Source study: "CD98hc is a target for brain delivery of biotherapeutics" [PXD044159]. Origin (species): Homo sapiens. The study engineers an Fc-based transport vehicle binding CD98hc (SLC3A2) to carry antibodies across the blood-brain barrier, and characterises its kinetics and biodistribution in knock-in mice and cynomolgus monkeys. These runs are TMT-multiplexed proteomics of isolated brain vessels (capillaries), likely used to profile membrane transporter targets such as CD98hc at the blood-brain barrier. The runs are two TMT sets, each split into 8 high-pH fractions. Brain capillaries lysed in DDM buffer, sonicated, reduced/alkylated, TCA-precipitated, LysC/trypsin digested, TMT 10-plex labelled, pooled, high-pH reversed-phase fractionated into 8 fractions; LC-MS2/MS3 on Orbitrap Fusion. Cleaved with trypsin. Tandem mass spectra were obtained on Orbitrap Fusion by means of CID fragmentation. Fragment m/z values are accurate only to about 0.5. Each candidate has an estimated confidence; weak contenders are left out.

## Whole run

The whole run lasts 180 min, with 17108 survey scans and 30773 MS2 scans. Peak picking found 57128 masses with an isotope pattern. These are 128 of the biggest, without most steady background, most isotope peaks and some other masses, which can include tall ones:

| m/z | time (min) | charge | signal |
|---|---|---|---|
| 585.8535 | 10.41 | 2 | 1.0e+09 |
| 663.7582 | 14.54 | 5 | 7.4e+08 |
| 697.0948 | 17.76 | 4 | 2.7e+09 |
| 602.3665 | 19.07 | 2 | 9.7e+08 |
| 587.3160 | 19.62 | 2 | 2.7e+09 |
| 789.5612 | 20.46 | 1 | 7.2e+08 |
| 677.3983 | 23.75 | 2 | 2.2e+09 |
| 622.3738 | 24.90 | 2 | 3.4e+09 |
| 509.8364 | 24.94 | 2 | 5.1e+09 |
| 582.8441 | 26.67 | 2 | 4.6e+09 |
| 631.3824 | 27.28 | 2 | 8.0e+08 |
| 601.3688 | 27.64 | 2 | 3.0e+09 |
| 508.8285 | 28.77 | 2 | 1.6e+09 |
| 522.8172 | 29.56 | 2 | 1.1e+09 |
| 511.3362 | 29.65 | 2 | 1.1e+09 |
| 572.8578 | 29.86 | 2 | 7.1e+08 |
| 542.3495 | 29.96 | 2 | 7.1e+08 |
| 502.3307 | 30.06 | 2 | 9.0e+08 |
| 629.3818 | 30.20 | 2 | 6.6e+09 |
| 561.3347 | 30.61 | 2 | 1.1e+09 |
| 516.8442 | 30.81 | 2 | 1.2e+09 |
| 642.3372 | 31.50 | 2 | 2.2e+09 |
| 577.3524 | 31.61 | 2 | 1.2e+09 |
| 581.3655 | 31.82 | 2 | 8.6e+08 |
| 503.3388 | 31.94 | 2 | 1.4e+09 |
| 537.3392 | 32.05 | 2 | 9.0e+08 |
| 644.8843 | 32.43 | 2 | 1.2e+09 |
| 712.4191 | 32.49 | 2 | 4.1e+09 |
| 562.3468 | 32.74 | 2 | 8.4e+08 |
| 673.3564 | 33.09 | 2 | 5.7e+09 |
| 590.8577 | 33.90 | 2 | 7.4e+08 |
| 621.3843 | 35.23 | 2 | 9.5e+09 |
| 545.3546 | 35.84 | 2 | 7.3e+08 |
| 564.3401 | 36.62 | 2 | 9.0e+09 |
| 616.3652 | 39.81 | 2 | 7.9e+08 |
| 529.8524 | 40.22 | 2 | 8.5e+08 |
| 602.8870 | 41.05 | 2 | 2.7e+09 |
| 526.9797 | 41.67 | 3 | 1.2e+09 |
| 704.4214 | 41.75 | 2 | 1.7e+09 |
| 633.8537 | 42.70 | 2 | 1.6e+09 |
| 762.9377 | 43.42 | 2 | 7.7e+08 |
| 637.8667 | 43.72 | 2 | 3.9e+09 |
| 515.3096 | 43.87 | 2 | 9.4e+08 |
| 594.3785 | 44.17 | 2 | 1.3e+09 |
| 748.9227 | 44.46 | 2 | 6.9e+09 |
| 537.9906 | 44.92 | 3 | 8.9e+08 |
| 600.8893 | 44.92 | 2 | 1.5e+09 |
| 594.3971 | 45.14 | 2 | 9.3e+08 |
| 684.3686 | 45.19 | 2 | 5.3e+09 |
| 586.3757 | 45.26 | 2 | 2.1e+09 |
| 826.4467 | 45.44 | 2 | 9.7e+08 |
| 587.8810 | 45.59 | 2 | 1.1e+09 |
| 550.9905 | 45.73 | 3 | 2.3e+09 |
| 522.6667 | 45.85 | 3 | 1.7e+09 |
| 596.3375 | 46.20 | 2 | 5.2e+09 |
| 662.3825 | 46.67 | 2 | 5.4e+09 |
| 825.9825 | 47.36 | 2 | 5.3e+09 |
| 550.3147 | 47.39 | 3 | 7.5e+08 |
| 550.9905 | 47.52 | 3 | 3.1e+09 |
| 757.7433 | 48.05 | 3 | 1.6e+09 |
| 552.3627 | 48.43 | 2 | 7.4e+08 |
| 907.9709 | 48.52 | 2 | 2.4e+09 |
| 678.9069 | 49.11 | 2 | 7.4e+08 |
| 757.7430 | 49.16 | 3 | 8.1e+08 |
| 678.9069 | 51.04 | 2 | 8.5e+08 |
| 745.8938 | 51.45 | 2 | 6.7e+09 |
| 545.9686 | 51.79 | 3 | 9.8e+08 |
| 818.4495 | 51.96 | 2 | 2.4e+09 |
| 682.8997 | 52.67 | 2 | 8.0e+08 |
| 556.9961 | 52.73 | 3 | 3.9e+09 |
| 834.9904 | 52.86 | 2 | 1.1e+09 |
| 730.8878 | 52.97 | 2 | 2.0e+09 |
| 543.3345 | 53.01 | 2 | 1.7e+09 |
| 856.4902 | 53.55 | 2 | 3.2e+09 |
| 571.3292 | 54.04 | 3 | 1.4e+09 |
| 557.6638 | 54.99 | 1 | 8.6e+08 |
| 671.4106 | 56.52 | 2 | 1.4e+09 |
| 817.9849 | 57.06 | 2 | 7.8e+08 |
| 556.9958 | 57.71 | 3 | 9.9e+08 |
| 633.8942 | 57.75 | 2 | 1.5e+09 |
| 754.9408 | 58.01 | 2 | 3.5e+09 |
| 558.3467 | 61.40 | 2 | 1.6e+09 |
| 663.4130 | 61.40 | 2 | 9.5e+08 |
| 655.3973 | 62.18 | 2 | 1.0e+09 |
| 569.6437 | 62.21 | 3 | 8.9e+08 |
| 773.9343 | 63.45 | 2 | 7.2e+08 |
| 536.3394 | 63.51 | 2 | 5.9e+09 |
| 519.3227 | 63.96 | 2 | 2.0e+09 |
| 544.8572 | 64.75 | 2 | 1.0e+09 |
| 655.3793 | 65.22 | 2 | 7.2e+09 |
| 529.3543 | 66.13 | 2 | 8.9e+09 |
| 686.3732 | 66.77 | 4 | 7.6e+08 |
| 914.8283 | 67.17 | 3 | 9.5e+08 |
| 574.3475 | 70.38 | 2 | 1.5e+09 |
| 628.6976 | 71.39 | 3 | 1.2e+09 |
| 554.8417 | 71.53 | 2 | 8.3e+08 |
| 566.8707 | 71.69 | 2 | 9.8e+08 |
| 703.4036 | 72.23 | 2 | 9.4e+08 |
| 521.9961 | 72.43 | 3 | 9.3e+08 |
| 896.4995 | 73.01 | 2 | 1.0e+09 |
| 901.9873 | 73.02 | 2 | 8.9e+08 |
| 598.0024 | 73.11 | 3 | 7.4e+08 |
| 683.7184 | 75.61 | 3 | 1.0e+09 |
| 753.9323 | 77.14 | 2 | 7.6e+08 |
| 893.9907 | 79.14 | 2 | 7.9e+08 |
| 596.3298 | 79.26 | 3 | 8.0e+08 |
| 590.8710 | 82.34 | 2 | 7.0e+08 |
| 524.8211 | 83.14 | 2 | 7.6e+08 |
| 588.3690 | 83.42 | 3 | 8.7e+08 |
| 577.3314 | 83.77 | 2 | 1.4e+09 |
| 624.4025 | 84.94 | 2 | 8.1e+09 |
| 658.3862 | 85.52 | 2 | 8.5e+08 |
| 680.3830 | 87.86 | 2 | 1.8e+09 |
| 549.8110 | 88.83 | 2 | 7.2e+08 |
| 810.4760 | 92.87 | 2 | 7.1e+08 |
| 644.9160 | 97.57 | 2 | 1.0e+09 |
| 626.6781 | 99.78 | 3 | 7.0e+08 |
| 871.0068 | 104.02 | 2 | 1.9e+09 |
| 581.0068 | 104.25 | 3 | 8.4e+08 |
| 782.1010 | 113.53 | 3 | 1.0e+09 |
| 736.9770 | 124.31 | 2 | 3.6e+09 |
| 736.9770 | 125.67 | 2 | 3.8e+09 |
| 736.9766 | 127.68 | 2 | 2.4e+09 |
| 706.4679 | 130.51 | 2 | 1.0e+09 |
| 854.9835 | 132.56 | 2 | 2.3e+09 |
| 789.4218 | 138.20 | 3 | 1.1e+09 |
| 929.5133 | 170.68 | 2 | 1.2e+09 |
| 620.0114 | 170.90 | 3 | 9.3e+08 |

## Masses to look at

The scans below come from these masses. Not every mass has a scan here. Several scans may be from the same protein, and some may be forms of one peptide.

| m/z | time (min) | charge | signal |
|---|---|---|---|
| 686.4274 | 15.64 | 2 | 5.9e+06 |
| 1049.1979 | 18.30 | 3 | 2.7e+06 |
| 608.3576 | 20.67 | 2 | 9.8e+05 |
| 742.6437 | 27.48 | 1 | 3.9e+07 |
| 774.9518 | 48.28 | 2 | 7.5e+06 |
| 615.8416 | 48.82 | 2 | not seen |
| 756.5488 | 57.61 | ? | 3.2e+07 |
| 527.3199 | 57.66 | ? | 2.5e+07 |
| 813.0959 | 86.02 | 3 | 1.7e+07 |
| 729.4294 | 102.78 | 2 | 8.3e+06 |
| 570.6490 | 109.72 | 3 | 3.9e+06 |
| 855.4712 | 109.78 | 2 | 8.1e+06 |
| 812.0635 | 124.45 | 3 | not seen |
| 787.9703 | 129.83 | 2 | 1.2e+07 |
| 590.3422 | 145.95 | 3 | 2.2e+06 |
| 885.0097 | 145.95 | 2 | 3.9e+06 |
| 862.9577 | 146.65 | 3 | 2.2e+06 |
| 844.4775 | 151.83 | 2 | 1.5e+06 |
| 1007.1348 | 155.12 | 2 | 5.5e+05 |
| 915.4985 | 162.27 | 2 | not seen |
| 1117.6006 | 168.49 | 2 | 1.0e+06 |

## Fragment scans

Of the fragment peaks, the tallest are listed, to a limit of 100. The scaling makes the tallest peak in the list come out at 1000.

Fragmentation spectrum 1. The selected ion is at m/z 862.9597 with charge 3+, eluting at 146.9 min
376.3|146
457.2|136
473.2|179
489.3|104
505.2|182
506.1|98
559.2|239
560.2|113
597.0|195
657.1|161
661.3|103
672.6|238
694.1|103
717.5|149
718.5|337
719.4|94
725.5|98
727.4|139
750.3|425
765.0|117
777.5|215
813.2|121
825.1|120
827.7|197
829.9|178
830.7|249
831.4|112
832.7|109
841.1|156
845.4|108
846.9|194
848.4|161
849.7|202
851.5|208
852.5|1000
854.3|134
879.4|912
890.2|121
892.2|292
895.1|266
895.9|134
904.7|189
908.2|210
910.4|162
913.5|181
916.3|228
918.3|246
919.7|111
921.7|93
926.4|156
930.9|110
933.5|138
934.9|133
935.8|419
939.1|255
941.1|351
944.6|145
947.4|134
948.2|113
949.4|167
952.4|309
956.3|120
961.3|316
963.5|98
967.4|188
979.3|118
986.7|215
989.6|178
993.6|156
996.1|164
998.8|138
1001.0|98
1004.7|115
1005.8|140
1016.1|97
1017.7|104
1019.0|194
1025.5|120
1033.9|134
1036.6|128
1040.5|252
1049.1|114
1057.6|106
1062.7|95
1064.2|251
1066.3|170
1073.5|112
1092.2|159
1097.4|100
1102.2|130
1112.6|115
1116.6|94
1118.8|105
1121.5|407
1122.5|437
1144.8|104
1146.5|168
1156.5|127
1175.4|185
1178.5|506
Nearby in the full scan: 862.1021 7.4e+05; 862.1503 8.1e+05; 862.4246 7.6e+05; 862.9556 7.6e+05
Leading candidate: not identified

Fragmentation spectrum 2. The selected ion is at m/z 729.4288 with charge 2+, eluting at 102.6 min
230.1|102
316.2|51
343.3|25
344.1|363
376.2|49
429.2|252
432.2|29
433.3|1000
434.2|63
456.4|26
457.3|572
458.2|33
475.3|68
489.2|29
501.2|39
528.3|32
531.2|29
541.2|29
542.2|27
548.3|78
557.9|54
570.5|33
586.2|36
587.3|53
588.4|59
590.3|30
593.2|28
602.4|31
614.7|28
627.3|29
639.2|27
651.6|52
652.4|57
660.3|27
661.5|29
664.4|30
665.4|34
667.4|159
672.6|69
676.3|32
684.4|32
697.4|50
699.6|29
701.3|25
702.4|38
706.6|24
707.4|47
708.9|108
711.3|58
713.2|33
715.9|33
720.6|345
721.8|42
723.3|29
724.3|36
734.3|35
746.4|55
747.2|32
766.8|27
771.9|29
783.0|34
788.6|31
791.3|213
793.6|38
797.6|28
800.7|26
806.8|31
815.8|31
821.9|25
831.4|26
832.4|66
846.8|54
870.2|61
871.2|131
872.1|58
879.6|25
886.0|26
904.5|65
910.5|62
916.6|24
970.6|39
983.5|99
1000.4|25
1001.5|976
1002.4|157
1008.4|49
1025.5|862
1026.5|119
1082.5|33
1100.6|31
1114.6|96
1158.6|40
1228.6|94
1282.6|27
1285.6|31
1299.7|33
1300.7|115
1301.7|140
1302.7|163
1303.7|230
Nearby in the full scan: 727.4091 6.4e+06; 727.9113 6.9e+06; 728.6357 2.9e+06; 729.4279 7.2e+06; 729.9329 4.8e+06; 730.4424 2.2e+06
Leading candidate: [TMT6plex]-NLPLGWDGK[TMT6plex] 99%
Protein: Splicing factor 3A subunit 3 (SF3A3, Q12874)
Peak annotations: 376.2 (y1), 433.3 (y2), 548.3 (y3), 734.3 (y4), 791.3 (y5), 904.5 (y6), 1001.5 (y7), 1114.6 (y8), 344.1 (b1), 457.3 (b2), 667.4 (b4), 910.5 (b6), 1025.5 (b7), 1082.5 (b8), 531.2 (y3-NH3), 983.5 (y7-H2O), 707.4 (b5-NH3), 1008.4 (b7-NH3), 316.2 (a1), 429.2 (a2), 720.6 (prec-H2O++), 434.2 (y2 isotope), 458.2 (b2 isotope), 1002.4 (y7 isotope), 1026.5 (b7 isotope)

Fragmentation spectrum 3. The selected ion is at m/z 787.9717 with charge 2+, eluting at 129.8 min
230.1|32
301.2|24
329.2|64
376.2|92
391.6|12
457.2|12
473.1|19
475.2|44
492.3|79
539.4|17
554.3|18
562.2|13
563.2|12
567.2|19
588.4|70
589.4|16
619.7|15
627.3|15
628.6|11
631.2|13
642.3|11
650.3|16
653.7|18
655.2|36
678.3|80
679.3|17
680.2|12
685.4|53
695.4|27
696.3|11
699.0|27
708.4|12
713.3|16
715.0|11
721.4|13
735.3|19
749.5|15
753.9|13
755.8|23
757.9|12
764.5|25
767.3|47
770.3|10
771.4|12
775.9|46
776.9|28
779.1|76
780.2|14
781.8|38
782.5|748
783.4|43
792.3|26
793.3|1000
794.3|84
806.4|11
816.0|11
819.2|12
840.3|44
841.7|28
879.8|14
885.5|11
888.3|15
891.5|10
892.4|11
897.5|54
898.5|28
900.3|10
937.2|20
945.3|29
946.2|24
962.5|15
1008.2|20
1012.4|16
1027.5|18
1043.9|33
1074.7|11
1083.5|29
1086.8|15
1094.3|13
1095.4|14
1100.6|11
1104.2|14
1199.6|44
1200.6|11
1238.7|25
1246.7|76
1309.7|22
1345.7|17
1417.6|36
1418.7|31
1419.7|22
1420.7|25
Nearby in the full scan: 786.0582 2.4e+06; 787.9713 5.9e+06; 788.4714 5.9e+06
Leading candidate: [TMT6plex]-VYWDPPLVK[TMT6plex] 99%
Protein: Sushi repeat-containing protein SRPX2 (SRPX2, O60687)
Peak annotations: 376.2 (y1), 588.4 (y3), 685.4 (y4), 782.5 (y5), 897.5 (y6), 1083.5 (y7), 1246.7 (y8), 329.2 (b1), 492.3 (b2), 678.3 (b3), 793.3 (b4), 1199.6 (b8), 764.5 (y5-H2O), 301.2 (a1), 779.1 (prec-H2O++), 589.4 (y3 isotope), 679.3 (b3 isotope), 783.4 (y5 isotope), 794.3 (b4 isotope), 898.5 (y6 isotope), 1200.6 (b8 isotope)

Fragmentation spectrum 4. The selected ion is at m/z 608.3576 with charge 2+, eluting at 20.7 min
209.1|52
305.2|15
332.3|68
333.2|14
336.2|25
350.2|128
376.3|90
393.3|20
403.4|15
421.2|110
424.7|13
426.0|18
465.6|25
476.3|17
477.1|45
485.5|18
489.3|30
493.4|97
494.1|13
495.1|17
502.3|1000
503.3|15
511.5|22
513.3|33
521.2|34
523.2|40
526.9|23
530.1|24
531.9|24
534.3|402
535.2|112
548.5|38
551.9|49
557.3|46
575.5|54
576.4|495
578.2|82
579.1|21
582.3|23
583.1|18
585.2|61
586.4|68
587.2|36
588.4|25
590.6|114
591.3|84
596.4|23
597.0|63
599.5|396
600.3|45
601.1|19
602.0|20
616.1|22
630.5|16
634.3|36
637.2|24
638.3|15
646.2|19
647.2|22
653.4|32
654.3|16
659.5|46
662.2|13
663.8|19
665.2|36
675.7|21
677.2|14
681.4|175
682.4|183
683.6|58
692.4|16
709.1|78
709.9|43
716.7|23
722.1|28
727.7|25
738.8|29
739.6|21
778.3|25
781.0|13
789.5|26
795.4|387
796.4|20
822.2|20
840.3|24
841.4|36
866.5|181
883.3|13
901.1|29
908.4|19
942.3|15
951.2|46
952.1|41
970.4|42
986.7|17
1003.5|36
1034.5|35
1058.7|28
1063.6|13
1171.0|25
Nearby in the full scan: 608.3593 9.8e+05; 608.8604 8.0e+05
Leading candidate: LVHANFGTK[TMT6plex] 99%
Protein: Transferrin receptor protein 1 (TFRC, P02786)
Peak annotations: 376.3 (y1), 534.3 (y3), 681.4 (y4), 795.4 (y5), 866.5 (y6), 1003.5 (y7), 502.3 (y7++), 350.2 (b3), 421.2 (b4), 682.4 (b6), 493.4 (y7-H2O++), 665.2 (b6-NH3), 599.5 (prec-H2O++), 796.4 (y5 isotope)

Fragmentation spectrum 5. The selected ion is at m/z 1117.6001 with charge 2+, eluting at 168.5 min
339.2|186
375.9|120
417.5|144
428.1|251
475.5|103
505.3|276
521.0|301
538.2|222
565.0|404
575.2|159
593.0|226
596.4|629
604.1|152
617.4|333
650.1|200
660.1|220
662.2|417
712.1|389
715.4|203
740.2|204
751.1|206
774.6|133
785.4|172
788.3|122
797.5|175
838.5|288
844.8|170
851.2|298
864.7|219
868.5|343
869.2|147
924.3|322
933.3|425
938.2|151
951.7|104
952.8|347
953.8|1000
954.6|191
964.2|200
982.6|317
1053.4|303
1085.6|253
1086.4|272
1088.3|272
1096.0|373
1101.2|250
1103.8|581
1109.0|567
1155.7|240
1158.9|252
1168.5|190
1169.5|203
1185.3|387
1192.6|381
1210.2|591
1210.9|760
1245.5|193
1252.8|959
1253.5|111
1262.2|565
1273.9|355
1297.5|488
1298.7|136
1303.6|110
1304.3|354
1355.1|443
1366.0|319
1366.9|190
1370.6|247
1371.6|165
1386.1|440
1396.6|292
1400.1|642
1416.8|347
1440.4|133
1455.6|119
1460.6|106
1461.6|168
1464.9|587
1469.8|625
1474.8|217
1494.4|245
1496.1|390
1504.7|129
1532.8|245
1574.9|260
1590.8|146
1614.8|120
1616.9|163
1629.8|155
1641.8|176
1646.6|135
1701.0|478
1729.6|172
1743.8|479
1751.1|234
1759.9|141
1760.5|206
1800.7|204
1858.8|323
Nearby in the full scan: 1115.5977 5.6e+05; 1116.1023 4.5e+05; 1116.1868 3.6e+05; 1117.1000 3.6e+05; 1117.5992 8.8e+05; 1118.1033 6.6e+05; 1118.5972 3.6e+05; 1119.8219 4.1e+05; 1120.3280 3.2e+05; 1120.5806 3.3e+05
Leading candidate: [TMT6plex]-DTFFQNPQYIFEVK[TMT6plex] 99%
Protein: Calpain-5 (CAPN5, O15484)
Peak annotations: 475.5 (y2), 864.7 (y5), 1155.7 (y7), 1252.8 (y8), 1641.8 (y11), 740.2 (b4), 868.5 (b5), 982.6 (b6), 1370.6 (b9), 1759.9 (b12), 1858.8 (b13), 428.1 (b2-H2O), 575.2 (b3-H2O), 954.6 (a6), 1109.0 (prec-H2O++), 1371.6 (b9 isotope)

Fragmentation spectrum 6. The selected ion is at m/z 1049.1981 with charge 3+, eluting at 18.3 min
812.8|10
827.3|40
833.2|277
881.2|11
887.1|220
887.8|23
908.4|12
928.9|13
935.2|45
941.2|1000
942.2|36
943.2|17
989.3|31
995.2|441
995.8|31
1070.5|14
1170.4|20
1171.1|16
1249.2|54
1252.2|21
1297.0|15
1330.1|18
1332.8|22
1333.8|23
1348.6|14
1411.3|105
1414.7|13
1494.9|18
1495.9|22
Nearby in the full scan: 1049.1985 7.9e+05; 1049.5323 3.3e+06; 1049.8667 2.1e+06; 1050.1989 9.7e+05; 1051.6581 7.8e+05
Leading candidate: not identified

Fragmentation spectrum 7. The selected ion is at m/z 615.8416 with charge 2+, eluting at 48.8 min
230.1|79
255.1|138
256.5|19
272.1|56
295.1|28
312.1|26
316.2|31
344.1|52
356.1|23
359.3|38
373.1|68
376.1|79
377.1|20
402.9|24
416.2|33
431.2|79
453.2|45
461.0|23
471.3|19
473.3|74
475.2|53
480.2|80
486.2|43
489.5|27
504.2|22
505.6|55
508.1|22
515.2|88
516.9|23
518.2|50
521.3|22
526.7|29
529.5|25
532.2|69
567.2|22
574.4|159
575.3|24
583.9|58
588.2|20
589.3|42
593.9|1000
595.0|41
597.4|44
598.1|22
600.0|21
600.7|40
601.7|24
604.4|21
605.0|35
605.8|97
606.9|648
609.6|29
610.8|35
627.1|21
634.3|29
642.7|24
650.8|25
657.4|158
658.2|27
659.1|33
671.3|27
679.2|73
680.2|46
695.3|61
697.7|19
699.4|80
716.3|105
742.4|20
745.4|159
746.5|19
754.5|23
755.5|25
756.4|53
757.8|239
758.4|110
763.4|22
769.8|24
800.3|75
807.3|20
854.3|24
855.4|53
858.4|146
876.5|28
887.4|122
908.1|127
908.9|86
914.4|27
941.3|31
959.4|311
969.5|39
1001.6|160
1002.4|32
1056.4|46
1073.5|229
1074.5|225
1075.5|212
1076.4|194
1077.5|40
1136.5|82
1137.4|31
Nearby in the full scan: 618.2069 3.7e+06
Leading candidate: [TMT6plex]-NSWQITPR 99%
Protein: Cell surface hyaluronidase CEMIP2 (CEMIP2, Q9UHN6)
Peak annotations: 272.1 (y2), 373.1 (y3), 486.2 (y4), 800.3 (y6), 887.4 (y7), 344.1 (b1), 431.2 (b2), 745.4 (b4), 858.4 (b5), 959.4 (b6), 1056.4 (b7), 255.1 (y2-NH3), 356.1 (y3-NH3), 316.2 (a1), 589.3 (a3), 606.9 (prec-H2O++), 746.5 (b4 isotope)

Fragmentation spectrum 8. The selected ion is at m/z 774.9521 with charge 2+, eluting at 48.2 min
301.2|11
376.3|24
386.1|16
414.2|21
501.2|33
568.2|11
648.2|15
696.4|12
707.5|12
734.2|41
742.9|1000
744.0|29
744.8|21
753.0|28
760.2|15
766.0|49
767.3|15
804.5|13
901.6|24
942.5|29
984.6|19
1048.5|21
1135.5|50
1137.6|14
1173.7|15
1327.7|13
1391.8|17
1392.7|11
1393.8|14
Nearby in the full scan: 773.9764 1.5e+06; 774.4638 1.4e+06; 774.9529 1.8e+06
Leading candidate: [TMT6plex]-RDM[Oxidation]PPAFIK[TMT6plex] 90%
Protein: Vinculin (VCL, P18206)
Peak annotations: 376.3 (y1), 901.6 (y6), 1048.5 (y7), 501.2 (b2), 766.0 (prec-H2O++)

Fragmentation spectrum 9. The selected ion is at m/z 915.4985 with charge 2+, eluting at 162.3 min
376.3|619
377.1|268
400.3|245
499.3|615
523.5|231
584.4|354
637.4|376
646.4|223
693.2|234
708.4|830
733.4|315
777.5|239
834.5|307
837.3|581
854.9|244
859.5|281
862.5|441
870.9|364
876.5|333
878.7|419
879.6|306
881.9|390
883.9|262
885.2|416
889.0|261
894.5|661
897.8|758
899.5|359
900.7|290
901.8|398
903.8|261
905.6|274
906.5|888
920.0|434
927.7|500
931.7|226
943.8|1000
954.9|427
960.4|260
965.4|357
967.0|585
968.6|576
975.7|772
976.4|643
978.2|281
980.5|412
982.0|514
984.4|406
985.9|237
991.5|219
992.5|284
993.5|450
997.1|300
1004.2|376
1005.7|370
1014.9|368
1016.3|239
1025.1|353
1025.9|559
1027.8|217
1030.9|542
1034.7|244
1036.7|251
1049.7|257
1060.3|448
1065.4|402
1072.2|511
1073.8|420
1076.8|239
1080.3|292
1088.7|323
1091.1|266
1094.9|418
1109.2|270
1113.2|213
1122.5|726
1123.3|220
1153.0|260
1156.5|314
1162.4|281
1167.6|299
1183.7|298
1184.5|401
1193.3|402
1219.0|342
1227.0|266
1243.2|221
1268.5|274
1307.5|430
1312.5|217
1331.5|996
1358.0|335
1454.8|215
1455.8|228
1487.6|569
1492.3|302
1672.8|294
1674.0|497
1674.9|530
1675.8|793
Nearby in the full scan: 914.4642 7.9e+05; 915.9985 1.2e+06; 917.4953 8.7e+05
Leading candidate: [TMT6plex]-LGVFSEMEANFK[TMT6plex] 99%
Protein: Acidic fibroblast growth factor intracellular-binding protein (FIBP, O43427)
Peak annotations: 376.3 (y1), 523.5 (y2), 637.4 (y3), 708.4 (y4), 837.3 (y5), 968.6 (y6), 1184.5 (y8), 1331.5 (y9), 1487.6 (y11), 400.3 (b2), 499.3 (b3), 646.4 (b4), 733.4 (b5), 862.5 (b6), 993.5 (b7), 1122.5 (b8), 1307.5 (b10), 1454.8 (b11), 1167.6 (y8-NH3), 906.5 (prec-H2O++), 1123.3 (b8 isotope), 1455.8 (b11 isotope)

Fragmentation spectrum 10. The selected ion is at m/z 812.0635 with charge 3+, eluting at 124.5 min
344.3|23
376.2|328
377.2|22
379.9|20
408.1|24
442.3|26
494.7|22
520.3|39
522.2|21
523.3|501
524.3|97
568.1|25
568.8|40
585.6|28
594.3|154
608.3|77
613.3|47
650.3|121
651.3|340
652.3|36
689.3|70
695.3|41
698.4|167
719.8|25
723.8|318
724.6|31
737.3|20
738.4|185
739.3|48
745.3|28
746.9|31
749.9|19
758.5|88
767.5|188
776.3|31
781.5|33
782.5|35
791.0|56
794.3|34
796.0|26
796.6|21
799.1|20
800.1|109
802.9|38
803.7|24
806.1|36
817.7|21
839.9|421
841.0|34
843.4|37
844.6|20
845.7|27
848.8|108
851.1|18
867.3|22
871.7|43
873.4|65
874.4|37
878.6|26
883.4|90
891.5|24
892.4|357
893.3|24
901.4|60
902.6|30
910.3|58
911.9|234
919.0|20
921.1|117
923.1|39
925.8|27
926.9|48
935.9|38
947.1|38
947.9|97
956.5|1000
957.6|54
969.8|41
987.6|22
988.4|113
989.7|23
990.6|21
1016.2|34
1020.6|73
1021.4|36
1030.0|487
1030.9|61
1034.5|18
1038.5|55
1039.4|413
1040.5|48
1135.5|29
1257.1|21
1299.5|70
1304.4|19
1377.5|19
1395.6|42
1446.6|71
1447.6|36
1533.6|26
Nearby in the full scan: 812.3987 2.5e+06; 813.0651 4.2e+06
Leading candidate: [TMT6plex]-C[Carbamidomethyl]AFSSQEPYFSYSGAFK[TMT6plex] 99%
Protein: Lactotransferrin (LTF, P02788)
Peak annotations: 376.2 (y1), 523.3 (y2), 594.3 (y3), 651.3 (y4), 738.4 (y5), 901.4 (y6), 988.4 (y7), 1135.5 (y8), 1395.6 (y10), 698.4 (y10++), 987.6 (y15++), 608.3 (b3), 695.3 (b4), 910.3 (b6), 1039.4 (b7), 1299.5 (b9), 1446.6 (b10), 723.8 (b10++), 1533.6 (b11), 767.5 (b11++), 848.8 (b12++), 892.4 (b13++), 921.1 (b14++), 956.5 (b15++), 1030.0 (b16++), 758.5 (b11-H2O++), 839.9 (b12-H2O++), 911.9 (b14-H2O++), 650.3 (b9++ or y9++), 883.4 (y6-H2O or b13-H2O++), 947.9 (b15-H2O++ or b15-NH3++), 377.2 (y1 isotope), 524.3 (y2 isotope), 652.3 (y4 isotope), 739.3 (y5 isotope), 902.6 (y6 isotope), 1040.5 (b7 isotope), 1447.6 (b10 isotope)

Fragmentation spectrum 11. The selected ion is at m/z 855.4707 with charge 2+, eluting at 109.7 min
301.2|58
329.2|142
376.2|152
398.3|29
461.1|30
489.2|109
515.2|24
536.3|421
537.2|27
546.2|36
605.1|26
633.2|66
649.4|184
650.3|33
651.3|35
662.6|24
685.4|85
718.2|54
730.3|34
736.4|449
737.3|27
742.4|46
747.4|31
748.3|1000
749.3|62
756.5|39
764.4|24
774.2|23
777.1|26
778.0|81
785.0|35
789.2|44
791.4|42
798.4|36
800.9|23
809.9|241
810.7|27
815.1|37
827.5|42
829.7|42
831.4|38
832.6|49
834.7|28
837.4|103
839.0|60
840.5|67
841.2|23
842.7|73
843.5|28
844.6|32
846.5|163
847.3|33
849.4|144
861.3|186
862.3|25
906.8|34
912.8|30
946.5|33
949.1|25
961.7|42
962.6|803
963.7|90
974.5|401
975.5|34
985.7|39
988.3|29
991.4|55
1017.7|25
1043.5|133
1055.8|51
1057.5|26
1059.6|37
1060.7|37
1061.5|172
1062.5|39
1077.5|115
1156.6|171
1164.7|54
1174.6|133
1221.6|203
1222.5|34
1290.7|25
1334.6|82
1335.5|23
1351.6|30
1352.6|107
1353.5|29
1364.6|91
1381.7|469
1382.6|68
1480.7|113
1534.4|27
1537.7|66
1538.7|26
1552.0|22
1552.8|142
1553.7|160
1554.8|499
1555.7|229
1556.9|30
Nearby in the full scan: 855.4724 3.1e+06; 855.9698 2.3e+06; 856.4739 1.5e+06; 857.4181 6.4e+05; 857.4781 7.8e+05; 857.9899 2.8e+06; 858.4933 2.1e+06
Leading candidate: [TMT6plex]-VC[Carbamidomethyl]GSN[Deamidated]LLSIC[Carbamidomethyl]K[TMT6plex] 99%
Protein: Myelin proteolipid protein (PLP1, P60201)
Peak annotations: 376.2 (y1), 536.3 (y2), 649.4 (y3), 736.4 (y4), 849.4 (y5), 962.6 (y6), 1077.5 (y7), 1164.7 (y8), 1221.6 (y9), 1381.7 (y10), 329.2 (b1), 489.2 (b2), 546.2 (b3), 633.2 (b4), 748.3 (b5), 861.3 (b6), 974.5 (b7), 1061.5 (b8), 1174.6 (b9), 1334.6 (b10), 1059.6 (y7-H2O), 1364.6 (y10-NH3), 730.3 (b5-H2O), 843.5 (b6-H2O), 1043.5 (b8-H2O), 1156.6 (b9-H2O), 301.2 (a1), 461.1 (a2), 946.5 (a7), 846.5 (prec-H2O++), 537.2 (y2 isotope), 650.3 (y3 isotope), 737.3 (y4 isotope), 749.3 (b5 isotope), 862.3 (b6 isotope), 963.7 (y6 isotope), 975.5 (b7 isotope), 1062.5 (b8 isotope), 1222.5 (y9 isotope), 1335.5 (b10 isotope), 1382.6 (y10 isotope)

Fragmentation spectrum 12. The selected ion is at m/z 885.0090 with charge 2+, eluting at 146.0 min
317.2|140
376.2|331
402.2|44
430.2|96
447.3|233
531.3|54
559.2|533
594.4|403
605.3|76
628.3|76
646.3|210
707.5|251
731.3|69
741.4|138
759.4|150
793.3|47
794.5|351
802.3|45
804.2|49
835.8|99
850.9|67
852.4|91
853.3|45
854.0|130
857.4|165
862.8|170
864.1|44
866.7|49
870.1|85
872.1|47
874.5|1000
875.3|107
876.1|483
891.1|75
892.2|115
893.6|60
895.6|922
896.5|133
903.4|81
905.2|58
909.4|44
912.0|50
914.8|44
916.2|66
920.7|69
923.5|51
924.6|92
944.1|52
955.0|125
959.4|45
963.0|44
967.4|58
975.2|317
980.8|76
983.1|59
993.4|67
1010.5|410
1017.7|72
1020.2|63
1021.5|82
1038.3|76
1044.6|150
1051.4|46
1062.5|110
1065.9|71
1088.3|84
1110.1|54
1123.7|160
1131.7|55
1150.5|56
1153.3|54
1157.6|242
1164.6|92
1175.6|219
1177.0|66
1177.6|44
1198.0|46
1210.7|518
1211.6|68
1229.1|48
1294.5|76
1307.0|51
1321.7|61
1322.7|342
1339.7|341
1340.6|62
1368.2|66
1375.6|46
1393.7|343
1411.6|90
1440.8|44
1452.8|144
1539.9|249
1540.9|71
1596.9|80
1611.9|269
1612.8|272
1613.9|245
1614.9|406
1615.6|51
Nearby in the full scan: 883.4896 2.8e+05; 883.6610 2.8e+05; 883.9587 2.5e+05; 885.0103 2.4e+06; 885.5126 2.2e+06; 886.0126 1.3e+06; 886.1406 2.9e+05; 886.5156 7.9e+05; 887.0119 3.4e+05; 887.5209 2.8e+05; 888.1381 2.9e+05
Leading candidate: [TMT6plex]-SLESLDTSLFAK[TMT6plex] 99%
Protein: Splicing factor 3A subunit 3 (SF3A3, Q12874)
Peak annotations: 376.2 (y1), 447.3 (y2), 594.4 (y3), 707.5 (y4), 794.5 (y5), 895.6 (y6), 1010.5 (y7), 1123.7 (y8), 1210.7 (y9), 1339.7 (y10), 1452.8 (y11), 317.2 (b1), 430.2 (b2), 559.2 (b3), 646.3 (b4), 759.4 (b5), 874.5 (b6), 1062.5 (b8), 1175.6 (b9), 1322.7 (b10), 1393.7 (b11), 1321.7 (y10-H2O), 628.3 (b4-H2O), 741.4 (b5-H2O), 1044.6 (b8-H2O), 1157.6 (b9-H2O), 1375.6 (b11-H2O), 402.2 (a2), 531.3 (a3), 876.1 (prec-H2O++), 896.5 (y6 isotope), 1211.6 (y9 isotope), 1340.6 (y10 isotope)

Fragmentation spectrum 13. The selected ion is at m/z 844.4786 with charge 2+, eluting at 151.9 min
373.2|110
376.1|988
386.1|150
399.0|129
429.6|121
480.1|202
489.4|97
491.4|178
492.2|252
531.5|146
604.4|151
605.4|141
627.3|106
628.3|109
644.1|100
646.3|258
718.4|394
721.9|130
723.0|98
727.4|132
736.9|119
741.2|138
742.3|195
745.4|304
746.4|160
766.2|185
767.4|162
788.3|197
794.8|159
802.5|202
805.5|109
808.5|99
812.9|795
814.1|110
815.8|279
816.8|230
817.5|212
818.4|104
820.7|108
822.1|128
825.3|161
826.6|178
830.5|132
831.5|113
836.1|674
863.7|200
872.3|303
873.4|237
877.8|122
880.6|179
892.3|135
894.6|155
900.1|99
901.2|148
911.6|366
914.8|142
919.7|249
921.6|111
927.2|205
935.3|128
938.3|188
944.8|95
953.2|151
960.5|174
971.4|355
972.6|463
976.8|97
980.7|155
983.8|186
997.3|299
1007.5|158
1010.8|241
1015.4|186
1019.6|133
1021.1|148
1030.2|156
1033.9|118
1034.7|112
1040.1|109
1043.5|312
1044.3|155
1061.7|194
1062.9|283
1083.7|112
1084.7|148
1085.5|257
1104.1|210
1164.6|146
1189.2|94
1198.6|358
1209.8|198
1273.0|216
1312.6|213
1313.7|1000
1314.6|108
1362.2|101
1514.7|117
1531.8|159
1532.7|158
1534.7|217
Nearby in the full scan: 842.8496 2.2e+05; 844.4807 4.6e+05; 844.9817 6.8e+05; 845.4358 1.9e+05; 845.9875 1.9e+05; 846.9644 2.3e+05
Leading candidate: [TMT6plex]-SYFNMVLIDK[TMT6plex] 99%
Protein: Sushi repeat-containing protein SRPX2 (SRPX2, O60687)
Peak annotations: 376.1 (y1), 604.4 (y3), 1061.7 (y7), 531.5 (y7++), 480.1 (b2), 627.3 (b3), 741.2 (b4), 872.3 (b5), 971.4 (b6), 1312.6 (b9)

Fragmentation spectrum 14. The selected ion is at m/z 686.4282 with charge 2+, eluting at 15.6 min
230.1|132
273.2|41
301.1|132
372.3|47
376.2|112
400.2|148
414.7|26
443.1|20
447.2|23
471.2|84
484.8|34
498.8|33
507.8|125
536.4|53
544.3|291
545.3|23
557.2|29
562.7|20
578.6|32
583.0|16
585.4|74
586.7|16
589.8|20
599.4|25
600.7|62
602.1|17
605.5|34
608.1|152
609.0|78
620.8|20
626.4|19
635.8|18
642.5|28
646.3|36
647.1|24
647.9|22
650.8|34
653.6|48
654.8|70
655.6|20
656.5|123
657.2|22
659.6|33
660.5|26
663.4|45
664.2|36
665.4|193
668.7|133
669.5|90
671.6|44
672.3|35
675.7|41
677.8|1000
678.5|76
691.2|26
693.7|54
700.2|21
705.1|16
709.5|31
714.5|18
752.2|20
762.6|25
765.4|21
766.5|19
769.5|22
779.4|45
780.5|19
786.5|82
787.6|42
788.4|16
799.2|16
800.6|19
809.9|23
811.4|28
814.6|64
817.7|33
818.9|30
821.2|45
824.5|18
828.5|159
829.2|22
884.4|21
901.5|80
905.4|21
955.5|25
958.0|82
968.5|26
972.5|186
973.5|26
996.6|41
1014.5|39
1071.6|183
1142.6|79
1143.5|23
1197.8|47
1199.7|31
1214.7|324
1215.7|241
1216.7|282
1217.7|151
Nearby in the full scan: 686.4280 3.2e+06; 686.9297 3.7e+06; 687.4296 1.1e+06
Leading candidate: [TMT6plex]-AVANSRPAK[TMT6plex] 99%
Protein: Vinculin (VCL, P18206)
Peak annotations: 376.2 (y1), 447.2 (y2), 544.3 (y3), 901.5 (y6), 972.5 (y7), 1071.6 (y8), 301.1 (b1), 400.2 (b2), 471.2 (b3), 585.4 (b4), 672.3 (b5), 828.5 (b6), 996.6 (b8), 769.5 (y5-H2O), 884.4 (y6-NH3), 955.5 (y7-NH3), 811.4 (b6-NH3), 273.2 (a1), 372.3 (a2), 968.5 (a8), 677.8 (prec-H2O++), 545.3 (y3 isotope), 973.5 (y7 isotope)

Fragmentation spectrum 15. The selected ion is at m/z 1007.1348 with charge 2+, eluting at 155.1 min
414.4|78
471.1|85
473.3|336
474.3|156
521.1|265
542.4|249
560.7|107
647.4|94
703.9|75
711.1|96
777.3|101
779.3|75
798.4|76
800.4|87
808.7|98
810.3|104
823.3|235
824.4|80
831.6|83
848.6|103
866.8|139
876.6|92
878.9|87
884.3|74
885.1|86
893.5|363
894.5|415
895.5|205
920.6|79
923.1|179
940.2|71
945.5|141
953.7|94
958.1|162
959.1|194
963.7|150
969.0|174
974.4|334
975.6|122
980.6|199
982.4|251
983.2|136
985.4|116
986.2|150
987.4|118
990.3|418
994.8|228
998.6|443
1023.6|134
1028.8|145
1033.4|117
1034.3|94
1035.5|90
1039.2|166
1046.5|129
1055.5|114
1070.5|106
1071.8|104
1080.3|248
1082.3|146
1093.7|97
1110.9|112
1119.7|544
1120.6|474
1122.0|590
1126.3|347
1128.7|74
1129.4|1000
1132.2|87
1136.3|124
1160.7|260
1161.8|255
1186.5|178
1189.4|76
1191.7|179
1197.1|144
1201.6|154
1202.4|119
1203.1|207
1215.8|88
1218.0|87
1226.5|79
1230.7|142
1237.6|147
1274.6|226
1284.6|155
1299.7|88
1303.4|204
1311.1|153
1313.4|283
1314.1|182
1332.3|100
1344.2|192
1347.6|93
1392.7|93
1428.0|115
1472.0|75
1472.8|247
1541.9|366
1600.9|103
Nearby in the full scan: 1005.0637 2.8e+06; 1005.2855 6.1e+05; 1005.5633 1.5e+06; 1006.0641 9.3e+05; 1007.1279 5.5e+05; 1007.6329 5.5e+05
Leading candidate: [TMT6plex]-LAGAPALAPEPPLIPK[TMT6plex] 90%
Protein: WD repeat-containing protein 81 (WDR81, Q562E7)
Peak annotations: 473.3 (y2), 893.5 (y6), 1119.7 (y8), 1472.0 (y12), 414.4 (b2), 542.4 (b4), 894.5 (b8), 1428.0 (b13), 876.6 (b8-H2O or y6-NH3), 895.5 (b8 isotope)

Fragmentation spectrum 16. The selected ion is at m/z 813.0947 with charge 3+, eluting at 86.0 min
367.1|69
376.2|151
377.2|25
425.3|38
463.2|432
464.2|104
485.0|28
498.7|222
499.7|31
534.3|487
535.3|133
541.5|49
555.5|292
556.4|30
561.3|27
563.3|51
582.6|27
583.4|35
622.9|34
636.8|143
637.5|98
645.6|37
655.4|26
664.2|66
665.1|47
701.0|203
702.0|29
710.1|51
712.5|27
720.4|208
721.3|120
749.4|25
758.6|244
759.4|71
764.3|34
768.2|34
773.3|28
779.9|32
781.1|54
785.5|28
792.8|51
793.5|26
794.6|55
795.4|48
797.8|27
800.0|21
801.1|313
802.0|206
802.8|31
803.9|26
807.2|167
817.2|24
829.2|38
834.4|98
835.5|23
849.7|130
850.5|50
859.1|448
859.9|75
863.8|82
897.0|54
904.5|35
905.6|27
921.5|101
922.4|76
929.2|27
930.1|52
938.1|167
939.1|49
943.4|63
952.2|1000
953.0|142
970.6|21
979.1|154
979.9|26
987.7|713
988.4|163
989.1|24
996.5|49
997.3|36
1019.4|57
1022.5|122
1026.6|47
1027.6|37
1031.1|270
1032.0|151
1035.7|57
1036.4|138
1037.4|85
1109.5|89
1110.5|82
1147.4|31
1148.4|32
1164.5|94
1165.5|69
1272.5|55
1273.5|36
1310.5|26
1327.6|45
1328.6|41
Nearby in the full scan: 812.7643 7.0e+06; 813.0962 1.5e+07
Leading candidate: [TMT6plex]-HPVTGQFLYQDSNWASK[TMT6plex] picked at isotope +1 90%
Protein: Transferrin receptor protein 1 (TFRC, P02786)
Peak annotations: 376.2 (y1), 463.2 (y2), 534.3 (y3), 720.4 (y4), 834.4 (y5), 921.5 (y6), 1036.4 (y7), 1164.5 (y8), 1327.6 (y9), 367.1 (b1), 563.3 (b3), 996.5 (b7), 498.7 (b7++), 1109.5 (b8), 555.5 (b8++), 636.8 (b9++), 701.0 (b10++), 758.6 (b11++), 859.1 (b13++), 952.2 (b14++), 987.7 (b15++), 1031.1 (b16++), 377.2 (y1 isotope), 835.5 (y5 isotope), 922.4 (y6 isotope), 997.3 (b7 isotope), 1037.4 (y7 isotope), 1165.5 (y8 isotope), 1328.6 (y9 isotope)

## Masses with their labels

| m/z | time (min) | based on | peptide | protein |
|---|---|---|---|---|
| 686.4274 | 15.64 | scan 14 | [TMT6plex]-AVANSRPAK[TMT6plex] | VCL |
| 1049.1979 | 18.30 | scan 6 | unassigned | - |
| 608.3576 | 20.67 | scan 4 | LVHANFGTK[TMT6plex] | TFRC |
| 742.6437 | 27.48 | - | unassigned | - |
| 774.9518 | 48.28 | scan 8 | [TMT6plex]-RDM[Oxidation]PPAFIK[TMT6plex] | VCL |
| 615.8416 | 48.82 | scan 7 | [TMT6plex]-NSWQITPR | CEMIP2 |
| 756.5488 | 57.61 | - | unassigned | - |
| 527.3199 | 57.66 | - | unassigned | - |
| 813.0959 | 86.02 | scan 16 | [TMT6plex]-HPVTGQFLYQDSNWASK[TMT6plex] picked at isotope +1 | TFRC |
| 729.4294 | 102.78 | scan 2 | [TMT6plex]-NLPLGWDGK[TMT6plex] | SF3A3 |
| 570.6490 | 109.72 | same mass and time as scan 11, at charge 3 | [TMT6plex]-VC[Carbamidomethyl]GSN[Deamidated]LLSIC[Carbamidomethyl]K[TMT6plex] | PLP1 |
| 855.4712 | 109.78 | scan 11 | [TMT6plex]-VC[Carbamidomethyl]GSN[Deamidated]LLSIC[Carbamidomethyl]K[TMT6plex] | PLP1 |
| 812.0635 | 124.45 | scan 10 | [TMT6plex]-C[Carbamidomethyl]AFSSQEPYFSYSGAFK[TMT6plex] | LTF |
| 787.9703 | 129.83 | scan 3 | [TMT6plex]-VYWDPPLVK[TMT6plex] | SRPX2 |
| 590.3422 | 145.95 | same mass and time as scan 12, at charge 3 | [TMT6plex]-SLESLDTSLFAK[TMT6plex] | SF3A3 |
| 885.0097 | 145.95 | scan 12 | [TMT6plex]-SLESLDTSLFAK[TMT6plex] | SF3A3 |
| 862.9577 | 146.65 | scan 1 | unassigned | - |
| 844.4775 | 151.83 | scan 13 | [TMT6plex]-SYFNMVLIDK[TMT6plex] | SRPX2 |
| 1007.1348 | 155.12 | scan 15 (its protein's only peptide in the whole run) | [TMT6plex]-LAGAPALAPEPPLIPK[TMT6plex] | WDR81 (rests on one peptide) |
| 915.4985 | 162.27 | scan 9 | [TMT6plex]-LGVFSEMEANFK[TMT6plex] | FIBP |
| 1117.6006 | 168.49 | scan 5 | [TMT6plex]-DTFFQNPQYIFEVK[TMT6plex] | CAPN5 |

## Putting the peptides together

- Scans 2 and 12: 2 peptides of Splicing factor 3A subunit 3 (SF3A3, Q12874). These scans cover residues 292-303 and 382-390 of its 501 residues.
- Scans 3 and 13: 2 peptides of Sushi repeat-containing protein SRPX2 (SRPX2, O60687). These scans cover residues 203-211 and 414-423 of its 465 residues.
- Scans 4 and 16: 2 peptides of Transferrin receptor protein 1 (TFRC, P02786). These scans cover residues 232-240 and 515-531 of its 760 residues.
- Scans 8 and 14: 2 peptides of Vinculin (VCL, P18206). These scans cover residues 72-80 and 480-488 of its 1134 residues.